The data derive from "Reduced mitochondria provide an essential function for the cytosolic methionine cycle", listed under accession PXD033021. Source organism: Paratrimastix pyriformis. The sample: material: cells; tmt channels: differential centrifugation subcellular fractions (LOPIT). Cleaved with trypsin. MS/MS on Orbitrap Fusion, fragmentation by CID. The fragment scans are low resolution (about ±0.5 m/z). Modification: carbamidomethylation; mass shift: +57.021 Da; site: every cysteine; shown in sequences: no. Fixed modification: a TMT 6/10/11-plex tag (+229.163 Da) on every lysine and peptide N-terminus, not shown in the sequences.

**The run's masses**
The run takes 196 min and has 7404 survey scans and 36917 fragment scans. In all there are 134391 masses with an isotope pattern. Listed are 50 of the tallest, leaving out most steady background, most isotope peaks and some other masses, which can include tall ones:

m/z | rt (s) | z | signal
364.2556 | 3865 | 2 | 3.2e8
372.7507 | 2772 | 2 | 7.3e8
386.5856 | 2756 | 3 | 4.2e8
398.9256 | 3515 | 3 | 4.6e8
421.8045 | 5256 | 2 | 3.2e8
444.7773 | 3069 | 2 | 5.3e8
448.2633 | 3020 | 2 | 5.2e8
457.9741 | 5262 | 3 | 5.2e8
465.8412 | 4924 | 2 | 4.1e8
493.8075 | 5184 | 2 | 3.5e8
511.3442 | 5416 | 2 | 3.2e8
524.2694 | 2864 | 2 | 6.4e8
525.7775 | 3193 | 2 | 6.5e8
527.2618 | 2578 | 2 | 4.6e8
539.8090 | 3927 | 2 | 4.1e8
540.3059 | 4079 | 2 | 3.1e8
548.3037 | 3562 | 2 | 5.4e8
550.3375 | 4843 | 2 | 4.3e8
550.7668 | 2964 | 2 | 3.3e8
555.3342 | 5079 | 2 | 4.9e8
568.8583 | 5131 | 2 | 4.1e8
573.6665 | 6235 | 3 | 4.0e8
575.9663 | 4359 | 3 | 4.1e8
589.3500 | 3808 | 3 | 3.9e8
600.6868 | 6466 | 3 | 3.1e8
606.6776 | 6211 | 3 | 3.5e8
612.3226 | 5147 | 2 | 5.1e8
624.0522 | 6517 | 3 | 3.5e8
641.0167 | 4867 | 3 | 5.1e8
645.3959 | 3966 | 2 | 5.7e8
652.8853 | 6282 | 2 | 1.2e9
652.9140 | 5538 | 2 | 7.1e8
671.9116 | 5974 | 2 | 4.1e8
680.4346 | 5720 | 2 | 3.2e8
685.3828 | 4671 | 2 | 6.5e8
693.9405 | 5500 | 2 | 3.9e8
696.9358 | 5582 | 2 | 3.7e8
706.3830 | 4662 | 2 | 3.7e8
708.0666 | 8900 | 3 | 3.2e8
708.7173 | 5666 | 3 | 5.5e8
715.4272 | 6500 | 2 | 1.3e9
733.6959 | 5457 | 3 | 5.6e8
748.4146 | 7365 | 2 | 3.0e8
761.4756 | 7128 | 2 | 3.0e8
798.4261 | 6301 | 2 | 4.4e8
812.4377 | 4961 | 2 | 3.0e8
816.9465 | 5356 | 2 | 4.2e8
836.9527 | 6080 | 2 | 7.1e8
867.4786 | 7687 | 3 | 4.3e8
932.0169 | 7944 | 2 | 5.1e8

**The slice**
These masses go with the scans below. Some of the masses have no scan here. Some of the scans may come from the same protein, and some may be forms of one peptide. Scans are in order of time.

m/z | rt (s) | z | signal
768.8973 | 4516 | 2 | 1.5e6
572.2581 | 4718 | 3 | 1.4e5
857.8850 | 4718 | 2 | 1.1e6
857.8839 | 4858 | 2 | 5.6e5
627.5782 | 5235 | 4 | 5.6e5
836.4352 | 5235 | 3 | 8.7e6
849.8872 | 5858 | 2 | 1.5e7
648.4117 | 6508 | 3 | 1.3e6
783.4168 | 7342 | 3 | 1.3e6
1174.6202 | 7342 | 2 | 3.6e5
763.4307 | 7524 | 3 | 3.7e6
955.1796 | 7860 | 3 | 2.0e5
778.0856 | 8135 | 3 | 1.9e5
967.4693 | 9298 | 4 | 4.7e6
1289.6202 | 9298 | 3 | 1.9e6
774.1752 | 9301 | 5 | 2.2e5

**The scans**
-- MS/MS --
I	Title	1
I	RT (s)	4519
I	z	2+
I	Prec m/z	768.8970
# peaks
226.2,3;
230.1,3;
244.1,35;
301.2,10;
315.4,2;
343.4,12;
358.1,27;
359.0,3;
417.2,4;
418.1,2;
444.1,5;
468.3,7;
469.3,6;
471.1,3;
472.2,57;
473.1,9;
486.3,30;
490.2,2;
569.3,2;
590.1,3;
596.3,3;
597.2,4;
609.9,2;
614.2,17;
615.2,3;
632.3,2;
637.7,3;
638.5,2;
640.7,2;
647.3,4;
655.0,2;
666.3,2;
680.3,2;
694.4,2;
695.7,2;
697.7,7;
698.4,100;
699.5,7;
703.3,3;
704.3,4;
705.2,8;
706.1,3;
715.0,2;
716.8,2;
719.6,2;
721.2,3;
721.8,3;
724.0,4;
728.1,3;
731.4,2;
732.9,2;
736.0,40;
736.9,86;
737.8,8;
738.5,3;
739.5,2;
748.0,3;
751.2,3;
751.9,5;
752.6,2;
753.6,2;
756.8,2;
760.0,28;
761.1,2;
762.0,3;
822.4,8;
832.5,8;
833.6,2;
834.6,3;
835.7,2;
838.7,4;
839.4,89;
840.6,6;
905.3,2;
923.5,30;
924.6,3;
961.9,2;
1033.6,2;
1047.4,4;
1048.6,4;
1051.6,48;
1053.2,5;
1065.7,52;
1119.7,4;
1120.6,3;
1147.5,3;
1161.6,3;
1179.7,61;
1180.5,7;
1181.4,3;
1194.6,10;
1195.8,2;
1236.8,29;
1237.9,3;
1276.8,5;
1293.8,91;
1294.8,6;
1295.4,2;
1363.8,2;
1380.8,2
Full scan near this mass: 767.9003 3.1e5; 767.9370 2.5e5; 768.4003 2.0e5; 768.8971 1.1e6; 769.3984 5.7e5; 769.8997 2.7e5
Shortlist:
- LEPEPQQQGGPQ (confidence 0.99)
Ions assigned:
y2-H2O+	226.2
y2+	244.1
y3+	301.2
a1+	315.4
b1+	343.4
y4+	358.1
y4+ M+1	359.0
y5-H2O+	468.3
b2+	472.2
b2+ M+1	473.1
y5+	486.3
y6-NH3+	597.2
y6+	614.2
y6+ M+1	615.2
b4-H2O+	680.3
b4+	698.4
b4+ M+1	699.5
p-H2O++	760.0
y8-NH3+	822.4
y8+	839.4
y8+ M+1	840.6
b6+	923.5
b6+ M+1	924.6
y10-H2O+	1047.4
y10-NH3+	1048.6
b7+	1051.6
y10+	1065.7
b8-H2O+	1161.6
b8+	1179.7
b8+ M+1	1180.5
y11+	1194.6
y11+ M+1	1195.8
b9+	1236.8
b9+ M+1	1237.9
b10-NH3+	1276.8
b10+	1293.8
b10+ M+1	1294.8

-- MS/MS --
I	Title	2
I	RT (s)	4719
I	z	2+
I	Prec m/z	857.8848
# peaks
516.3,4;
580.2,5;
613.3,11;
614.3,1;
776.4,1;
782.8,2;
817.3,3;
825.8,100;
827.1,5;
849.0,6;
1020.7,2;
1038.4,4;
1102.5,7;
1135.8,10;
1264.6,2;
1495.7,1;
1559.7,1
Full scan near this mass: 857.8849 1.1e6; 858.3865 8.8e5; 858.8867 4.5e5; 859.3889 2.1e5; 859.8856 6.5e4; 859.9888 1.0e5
Shortlist:
- GPNDYMLDEM[Oxidation]ER (confidence 0.90)
Ions assigned:
y4+	580.2
b4+	613.3
b4+ M+1	614.3
b5+	776.4
p-H2O++	849.0
b7+	1020.7
y8+	1102.5
b8+	1135.8
b9+	1264.6

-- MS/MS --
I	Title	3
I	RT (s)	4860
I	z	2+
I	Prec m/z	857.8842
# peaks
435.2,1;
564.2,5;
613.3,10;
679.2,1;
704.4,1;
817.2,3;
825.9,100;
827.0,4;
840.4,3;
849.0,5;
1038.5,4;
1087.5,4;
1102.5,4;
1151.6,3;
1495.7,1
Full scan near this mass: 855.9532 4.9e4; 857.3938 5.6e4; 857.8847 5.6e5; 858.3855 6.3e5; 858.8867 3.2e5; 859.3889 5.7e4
Shortlist:
- GPNDYM[Oxidation]LDEMER (confidence 0.90)
Ions assigned:
y3+	435.2
y4+	564.2
b4+	613.3
y5+	679.2
p-H2O++	849.0
y8+	1102.5
b8+	1151.6

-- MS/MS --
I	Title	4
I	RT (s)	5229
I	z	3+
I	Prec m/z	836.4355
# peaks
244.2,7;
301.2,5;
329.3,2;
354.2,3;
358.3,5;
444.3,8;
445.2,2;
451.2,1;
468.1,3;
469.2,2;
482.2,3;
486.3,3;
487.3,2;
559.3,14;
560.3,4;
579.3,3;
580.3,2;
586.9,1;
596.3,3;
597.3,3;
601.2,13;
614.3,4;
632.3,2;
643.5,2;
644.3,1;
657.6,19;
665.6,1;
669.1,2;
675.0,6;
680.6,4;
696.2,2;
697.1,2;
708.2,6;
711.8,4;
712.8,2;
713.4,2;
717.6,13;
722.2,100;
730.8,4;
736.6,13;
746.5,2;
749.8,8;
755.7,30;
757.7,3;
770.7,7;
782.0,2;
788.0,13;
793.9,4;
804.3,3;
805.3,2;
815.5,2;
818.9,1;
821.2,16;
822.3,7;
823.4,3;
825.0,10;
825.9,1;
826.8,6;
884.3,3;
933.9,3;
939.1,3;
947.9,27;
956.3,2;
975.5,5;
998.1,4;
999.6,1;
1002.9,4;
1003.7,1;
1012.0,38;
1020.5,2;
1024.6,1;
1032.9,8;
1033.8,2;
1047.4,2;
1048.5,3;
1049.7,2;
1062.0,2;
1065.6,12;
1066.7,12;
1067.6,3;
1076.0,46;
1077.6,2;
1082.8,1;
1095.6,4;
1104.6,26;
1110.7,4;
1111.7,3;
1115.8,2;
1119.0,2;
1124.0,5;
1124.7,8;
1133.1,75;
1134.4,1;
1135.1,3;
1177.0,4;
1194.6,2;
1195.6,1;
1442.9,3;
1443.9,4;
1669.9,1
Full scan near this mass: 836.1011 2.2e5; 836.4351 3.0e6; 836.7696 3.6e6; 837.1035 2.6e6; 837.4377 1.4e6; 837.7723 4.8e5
Compared with scan 1, this peptide measures about 970.51 Da heavier. The peaks in common include scan 1's y2+, y4+, y5+, y6+, y10+ and y11+. Shifted by that mass: scan 1's b2+ to 1442.9 (b8+ here).
Shortlist:
- VDDHFKLEPEPQQQGGPQ (confidence 0.99)
Ions assigned:
y2+	244.2
y4+	358.3
b2+	444.3
b2+ M+1	445.2
y5+	486.3
b3+	559.3
b3+ M+1	560.3
y6-H2O+	596.3
b6++	601.2
y6+	614.3
b7++	657.6
b4+	696.2
b14+++	717.6
b8++	722.2
b15+++	736.6
b16-H2O+++ or b16-NH3+++	749.8
b16+++	755.7
b9++	770.7
b17+++	788.0
y8-H2O+	821.2
y8-H2O+ M+1	822.3
b12++	947.9
b13++	1012.0
y16++	1032.9
y10-NH3+	1048.5
y10-NH3+ M+1	1049.7
y10+	1065.6
b14++	1076.0
y11+	1194.6
y11+ M+1	1195.6
b8+	1442.9
b8+ M+1	1443.9

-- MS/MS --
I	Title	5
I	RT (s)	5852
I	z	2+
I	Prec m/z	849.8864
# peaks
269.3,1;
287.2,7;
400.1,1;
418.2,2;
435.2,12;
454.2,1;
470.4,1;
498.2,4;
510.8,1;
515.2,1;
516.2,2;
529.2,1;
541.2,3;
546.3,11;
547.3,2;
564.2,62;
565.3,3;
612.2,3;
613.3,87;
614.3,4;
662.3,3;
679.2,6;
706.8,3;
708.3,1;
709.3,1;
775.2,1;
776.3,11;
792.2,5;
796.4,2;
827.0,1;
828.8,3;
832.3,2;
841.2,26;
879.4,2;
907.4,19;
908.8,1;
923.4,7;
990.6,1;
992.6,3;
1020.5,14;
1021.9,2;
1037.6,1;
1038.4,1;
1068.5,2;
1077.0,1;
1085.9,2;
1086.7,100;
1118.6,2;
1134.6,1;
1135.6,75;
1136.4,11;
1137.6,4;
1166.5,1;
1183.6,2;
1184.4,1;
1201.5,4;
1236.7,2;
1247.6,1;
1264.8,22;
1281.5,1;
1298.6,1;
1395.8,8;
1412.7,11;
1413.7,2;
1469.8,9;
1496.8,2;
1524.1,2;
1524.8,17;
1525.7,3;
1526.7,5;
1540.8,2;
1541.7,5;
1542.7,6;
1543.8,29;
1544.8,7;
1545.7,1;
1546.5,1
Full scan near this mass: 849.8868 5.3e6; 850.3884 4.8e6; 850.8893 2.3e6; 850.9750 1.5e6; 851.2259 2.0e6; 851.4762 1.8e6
Compared with scan 3, this peptide measures about 16.00 Da lighter. Shared peaks include scan 3's b4+, y3+, y4+ and y5+. Moved by the same mass: scan 3's b8+ to 1135.6, y8+ to 1086.7.
Shortlist:
- GPNDYMLDEMER (confidence 0.99)
Ions assigned:
y3+	435.2
b3+	498.2
y4-H2O+	546.3
y4+	564.2
y4+ M+1	565.3
b4+	613.3
b4+ M+1	614.3
y5-NH3+	662.3
y5+	679.2
y11++	706.8
b5+	776.3
y6+	792.2
p-H2O++	841.2
a6+	879.4
b6+	907.4
y7+	923.4
a7+	992.6
b7+	1020.5
y8+	1086.7
b8+	1135.6
y9+	1201.5
b9+	1264.8
b10+	1395.8
y11+	1412.7
y11+ M+1	1413.7
b11+	1524.8
b11+ M+1	1525.7

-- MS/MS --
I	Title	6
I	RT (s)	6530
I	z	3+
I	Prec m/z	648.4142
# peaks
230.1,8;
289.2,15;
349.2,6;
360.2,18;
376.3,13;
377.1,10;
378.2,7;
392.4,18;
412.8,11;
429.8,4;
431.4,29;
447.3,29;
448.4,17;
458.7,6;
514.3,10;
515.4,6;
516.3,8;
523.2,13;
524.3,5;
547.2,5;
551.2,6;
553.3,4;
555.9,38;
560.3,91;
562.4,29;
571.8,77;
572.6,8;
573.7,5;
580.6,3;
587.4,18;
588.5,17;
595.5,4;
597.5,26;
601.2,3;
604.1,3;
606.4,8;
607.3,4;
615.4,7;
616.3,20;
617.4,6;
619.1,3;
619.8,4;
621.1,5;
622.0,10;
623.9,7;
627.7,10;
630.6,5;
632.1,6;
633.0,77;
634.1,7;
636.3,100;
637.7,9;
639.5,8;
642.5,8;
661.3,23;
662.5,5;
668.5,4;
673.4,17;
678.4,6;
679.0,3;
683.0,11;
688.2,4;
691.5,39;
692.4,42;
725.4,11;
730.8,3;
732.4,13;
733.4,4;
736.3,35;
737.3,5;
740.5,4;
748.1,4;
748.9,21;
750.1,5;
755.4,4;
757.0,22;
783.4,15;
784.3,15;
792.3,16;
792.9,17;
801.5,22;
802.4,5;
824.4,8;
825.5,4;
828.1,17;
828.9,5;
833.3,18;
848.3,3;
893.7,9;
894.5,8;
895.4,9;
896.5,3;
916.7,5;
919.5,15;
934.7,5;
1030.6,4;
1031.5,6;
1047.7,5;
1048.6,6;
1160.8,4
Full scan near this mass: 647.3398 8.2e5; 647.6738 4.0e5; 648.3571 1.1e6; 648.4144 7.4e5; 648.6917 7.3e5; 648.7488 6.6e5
Shortlist:
- KPVPFDQILAK (confidence 0.99)
Ions assigned:
y1+	376.3
y2+	447.3
y6++	458.7
b5++	514.3
y3+	560.3
b6++	571.8
b1+	587.4
b7++	636.3
y4+	673.4
y10++	679.0
b8++	692.4
b9++	748.9
b3+	783.4
b10++	784.3
y5+	801.5
y5+ M+1	802.4

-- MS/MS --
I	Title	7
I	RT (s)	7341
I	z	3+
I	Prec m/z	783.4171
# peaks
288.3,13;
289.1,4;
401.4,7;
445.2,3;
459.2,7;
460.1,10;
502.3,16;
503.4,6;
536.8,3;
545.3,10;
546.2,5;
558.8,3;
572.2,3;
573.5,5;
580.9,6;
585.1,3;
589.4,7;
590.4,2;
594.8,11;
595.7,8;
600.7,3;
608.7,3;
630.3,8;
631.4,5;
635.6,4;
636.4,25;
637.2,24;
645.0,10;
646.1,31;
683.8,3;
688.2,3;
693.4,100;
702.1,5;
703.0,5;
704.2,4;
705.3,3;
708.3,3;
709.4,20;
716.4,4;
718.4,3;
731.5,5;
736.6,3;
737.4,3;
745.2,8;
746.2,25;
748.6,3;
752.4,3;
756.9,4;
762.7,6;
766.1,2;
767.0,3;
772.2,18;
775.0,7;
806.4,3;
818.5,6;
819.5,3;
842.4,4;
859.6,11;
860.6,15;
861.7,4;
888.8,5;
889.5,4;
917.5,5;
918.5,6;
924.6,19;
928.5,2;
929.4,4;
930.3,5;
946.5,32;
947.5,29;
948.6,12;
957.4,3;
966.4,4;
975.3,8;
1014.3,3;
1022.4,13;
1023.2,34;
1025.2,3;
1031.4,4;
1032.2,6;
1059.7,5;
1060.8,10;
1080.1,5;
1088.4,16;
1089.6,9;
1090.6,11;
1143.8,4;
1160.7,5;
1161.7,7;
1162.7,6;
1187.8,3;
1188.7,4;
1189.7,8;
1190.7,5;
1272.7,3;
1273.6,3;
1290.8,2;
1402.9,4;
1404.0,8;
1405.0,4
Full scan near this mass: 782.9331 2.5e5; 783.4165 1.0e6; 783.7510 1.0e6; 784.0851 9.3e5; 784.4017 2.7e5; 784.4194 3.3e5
Shortlist:
- M[Oxidation]IVDNVGDVTISNDGATILR (confidence 0.99)
Ions assigned:
y2+	288.3
y3+	401.4
y4+	502.3
y4+ M+1	503.4
b8++	545.3
y5+	573.5
y11++	580.9
b3+	589.4
b3+ M+1	590.4
b9++	594.8
b10-H2O++	636.4
b11-H2O++	693.4
y14++	716.4
y15++	766.1
b5+	818.5
b5+ M+1	819.5
y8-NH3+	842.4
y8+	859.6
b6+	917.5
y9-H2O+	928.5
y9+	946.5
y10+	1059.7
b9+	1188.7

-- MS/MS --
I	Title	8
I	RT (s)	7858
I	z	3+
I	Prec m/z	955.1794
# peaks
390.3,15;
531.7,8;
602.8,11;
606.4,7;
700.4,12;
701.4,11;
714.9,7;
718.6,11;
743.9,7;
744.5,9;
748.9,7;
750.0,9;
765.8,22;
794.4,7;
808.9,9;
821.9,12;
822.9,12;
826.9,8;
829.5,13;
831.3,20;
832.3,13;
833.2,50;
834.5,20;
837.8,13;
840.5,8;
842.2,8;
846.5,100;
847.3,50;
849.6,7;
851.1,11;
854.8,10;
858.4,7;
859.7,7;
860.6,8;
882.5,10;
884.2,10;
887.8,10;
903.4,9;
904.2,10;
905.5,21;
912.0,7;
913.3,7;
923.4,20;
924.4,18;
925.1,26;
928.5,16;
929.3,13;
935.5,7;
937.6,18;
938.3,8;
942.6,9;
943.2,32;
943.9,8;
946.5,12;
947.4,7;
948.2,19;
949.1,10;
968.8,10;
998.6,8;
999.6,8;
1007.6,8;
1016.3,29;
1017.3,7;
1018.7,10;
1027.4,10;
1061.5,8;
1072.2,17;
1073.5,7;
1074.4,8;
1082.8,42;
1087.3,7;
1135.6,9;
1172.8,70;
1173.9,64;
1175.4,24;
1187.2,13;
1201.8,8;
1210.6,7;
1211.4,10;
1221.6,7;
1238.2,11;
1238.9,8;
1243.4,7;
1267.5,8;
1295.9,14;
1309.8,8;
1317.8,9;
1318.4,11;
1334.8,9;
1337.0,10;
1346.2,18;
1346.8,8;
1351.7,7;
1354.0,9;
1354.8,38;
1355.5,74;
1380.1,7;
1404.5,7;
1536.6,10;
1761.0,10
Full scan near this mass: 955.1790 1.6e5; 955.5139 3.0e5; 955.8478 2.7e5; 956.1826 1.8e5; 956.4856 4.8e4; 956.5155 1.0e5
Shortlist:
- CTGGIDDLCLKPFVEANAIGVR (confidence 0.99)
Ions assigned:
b1+	390.3
y7+	700.4
y12++	765.8
y13++	821.9
y8+	829.5
b6+	833.2
b11++	846.5
y9+	928.5
b7+	948.2
b7+ M+1	949.1
b13++	968.8
y16++	1016.3
b8+	1061.5
b15++	1082.8
y11+	1172.8
y11+ M+1	1173.9
b17++	1175.4
y20++	1187.2
b18-H2O++	1201.8
b18++	1210.6
b9+	1221.6
b19++	1267.5
b20++	1295.9
b10+	1334.8

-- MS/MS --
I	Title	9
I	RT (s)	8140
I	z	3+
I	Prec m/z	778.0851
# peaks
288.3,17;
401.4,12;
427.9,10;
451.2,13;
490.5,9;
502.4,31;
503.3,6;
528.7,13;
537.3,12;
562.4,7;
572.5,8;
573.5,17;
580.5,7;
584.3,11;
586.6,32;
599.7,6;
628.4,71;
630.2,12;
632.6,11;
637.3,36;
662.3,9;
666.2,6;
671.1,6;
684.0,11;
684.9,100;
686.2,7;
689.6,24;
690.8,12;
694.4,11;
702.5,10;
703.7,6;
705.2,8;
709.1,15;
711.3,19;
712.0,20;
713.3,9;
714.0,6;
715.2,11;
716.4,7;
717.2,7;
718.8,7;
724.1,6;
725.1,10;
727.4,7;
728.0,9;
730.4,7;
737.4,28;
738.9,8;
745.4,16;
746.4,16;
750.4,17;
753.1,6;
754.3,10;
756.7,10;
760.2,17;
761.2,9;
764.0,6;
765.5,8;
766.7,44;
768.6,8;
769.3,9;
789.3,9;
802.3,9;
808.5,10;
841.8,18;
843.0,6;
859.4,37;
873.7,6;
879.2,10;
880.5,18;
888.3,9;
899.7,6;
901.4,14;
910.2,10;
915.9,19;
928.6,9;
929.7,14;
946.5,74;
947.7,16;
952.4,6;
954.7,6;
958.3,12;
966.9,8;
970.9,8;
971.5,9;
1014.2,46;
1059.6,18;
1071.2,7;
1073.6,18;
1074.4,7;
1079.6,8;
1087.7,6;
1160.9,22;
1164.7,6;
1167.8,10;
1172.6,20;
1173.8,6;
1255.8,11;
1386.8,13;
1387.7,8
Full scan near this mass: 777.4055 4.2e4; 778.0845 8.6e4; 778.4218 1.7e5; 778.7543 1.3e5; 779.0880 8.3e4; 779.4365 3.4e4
Compared with scan 7, this peptide measures about 16.00 Da lighter. The peaks in common include that scan's y2+, y3+, y4+, y8+, y9+ and y10+. Moved by the same mass: scan 7's b9+ to 1172.6.
Shortlist:
- MIVDNVGDVTISNDGATILR (confidence 0.99)
Ions assigned:
y2+	288.3
y3+	401.4
y4+	502.4
y4+ M+1	503.3
y5+ or b3+	573.5
b10-H2O++	628.4
b10++	637.3
b11-H2O++	684.9
b11++	694.4
y7-H2O+	727.4
b12++	737.4
y7+	745.4
y8+	859.4
y17++ or b15++	880.5
b16++	915.9
y9+	946.5
y9+ M+1	947.7
b18-H2O++	1014.2
y10+	1059.6
b8+	1073.6
b8+ M+1	1074.4
b19++	1079.6
b9+	1172.6
b9+ M+1	1173.8
b11+	1386.8
b11+ M+1	1387.7

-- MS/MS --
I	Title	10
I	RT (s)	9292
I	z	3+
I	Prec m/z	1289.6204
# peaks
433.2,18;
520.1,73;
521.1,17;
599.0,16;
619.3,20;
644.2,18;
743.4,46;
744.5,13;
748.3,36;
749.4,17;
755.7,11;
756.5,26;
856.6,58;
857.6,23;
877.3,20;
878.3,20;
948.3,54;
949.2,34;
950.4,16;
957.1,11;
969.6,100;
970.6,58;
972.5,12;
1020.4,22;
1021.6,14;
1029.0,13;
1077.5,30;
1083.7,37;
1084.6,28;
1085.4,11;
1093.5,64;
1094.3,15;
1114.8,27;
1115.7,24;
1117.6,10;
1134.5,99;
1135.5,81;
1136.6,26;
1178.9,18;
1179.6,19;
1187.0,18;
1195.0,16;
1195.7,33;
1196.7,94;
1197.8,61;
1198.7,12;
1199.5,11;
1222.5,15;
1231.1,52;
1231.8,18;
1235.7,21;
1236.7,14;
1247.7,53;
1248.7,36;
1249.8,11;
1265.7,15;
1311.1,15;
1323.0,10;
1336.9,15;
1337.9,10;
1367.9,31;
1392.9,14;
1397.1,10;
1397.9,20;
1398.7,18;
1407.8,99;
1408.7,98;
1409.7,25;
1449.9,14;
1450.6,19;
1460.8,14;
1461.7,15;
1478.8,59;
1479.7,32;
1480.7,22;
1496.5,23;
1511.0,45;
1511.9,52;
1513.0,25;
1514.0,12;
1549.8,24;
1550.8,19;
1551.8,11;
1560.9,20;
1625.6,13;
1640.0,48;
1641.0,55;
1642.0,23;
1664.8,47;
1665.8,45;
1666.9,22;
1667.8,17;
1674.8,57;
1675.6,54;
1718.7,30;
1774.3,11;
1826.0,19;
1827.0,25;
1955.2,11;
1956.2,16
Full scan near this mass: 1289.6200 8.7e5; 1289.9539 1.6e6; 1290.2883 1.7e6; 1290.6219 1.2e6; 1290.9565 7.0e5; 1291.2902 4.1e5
Shortlist:
- ATGGQVLLNLSNLEGEETFDAACLGEAEEVSEER (confidence 0.99)
Ions assigned:
y3+	433.2
y4+	520.1
y4+ M+1	521.1
y5+	619.3
b5+	644.2
b6+	743.4
b6+ M+1	744.5
y6+	748.3
y6+ M+1	749.4
b7+	856.6
b7+ M+1	857.6
y7+	877.3
y8+	948.3
y8+ M+1	949.2
y17++	957.1
b8+	969.6
b8+ M+1	970.6
b18++	1029.0
y9+	1077.5
b9+	1083.7
b9+ M+1	1084.6
y20++	1114.8
y10-NH3+	1117.6
y10+	1134.5
y10+ M+1	1135.5
y21++ or b10-H2O+	1178.9
b10+	1196.7
b10+ M+1	1197.8
b22++	1231.1
y22++	1235.7
y11+	1247.7
y11+ M+1	1248.7
b11-H2O+	1265.7
b23++	1311.1
y25++	1392.9
b12+	1397.9
b12+ M+1	1398.7
y12+	1407.8
y12+ M+1	1408.7
y26++	1449.9
y13-NH3+	1461.7
y13+	1478.8
y13+ M+1	1479.7
b13+	1511.0
b13+ M+1	1511.9
y14+	1549.8
y14+ M+1	1550.8
b14+	1640.0
b14+ M+1	1641.0
y15+	1664.8
y15+ M+1	1665.8
b16+	1826.0
b16+ M+1	1827.0
b17+	1955.2
b17+ M+1	1956.2

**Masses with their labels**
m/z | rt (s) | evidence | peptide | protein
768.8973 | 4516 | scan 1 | LEPEPQQQGGPQ | T-complex protein 1 subunit alpha (A0ABQ8UGI0)
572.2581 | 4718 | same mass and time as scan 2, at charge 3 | GPNDYMLDEM[Oxidation]ER | T-complex protein 1 subunit alpha (A0ABQ8UGI0)
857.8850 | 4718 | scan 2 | GPNDYMLDEM[Oxidation]ER | T-complex protein 1 subunit alpha (A0ABQ8UGI0)
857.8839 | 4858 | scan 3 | GPNDYM[Oxidation]LDEMER | T-complex protein 1 subunit alpha (A0ABQ8UGI0)
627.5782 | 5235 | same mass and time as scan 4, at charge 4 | VDDHFKLEPEPQQQGGPQ | T-complex protein 1 subunit alpha (A0ABQ8UGI0)
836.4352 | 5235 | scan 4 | VDDHFKLEPEPQQQGGPQ | T-complex protein 1 subunit alpha (A0ABQ8UGI0)
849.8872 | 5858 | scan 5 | GPNDYMLDEMER | T-complex protein 1 subunit alpha (A0ABQ8UGI0)
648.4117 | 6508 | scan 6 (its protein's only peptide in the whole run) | KPVPFDQILAK | 16S rRNA (uracil(1498)-N(3))-methyltransferase (A0ABQ8UVY9) (rests on one peptide)
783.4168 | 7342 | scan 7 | M[Oxidation]IVDNVGDVTISNDGATILR | T-complex protein 1 subunit alpha (A0ABQ8UGI0)
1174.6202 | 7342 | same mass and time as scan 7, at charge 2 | M[Oxidation]IVDNVGDVTISNDGATILR | T-complex protein 1 subunit alpha (A0ABQ8UGI0)
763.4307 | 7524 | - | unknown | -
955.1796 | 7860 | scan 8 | CTGGIDDLCLKPFVEANAIGVR | T-complex protein 1 subunit alpha (A0ABQ8UGI0)
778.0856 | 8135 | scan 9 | MIVDNVGDVTISNDGATILR | T-complex protein 1 subunit alpha (A0ABQ8UGI0)
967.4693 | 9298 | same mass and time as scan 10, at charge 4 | ATGGQVLLNLSNLEGEETFDAACLGEAEEVSEER | T-complex protein 1 subunit alpha (A0ABQ8UGI0)
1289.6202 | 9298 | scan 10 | ATGGQVLLNLSNLEGEETFDAACLGEAEEVSEER | T-complex protein 1 subunit alpha (A0ABQ8UGI0)
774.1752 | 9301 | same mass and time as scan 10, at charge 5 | ATGGQVLLNLSNLEGEETFDAACLGEAEEVSEER | T-complex protein 1 subunit alpha (A0ABQ8UGI0)

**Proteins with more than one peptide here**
- Scans 1, 2, 3, 4, 5, 7, 8, 9 and 10: 6 peptides of T-complex protein 1 subunit alpha (PAPYR_5916, A0ABQ8UGI0). These scans cover residues 429-448, 676-697, 710-743, 767-778 and 916-933 of its 933 residues.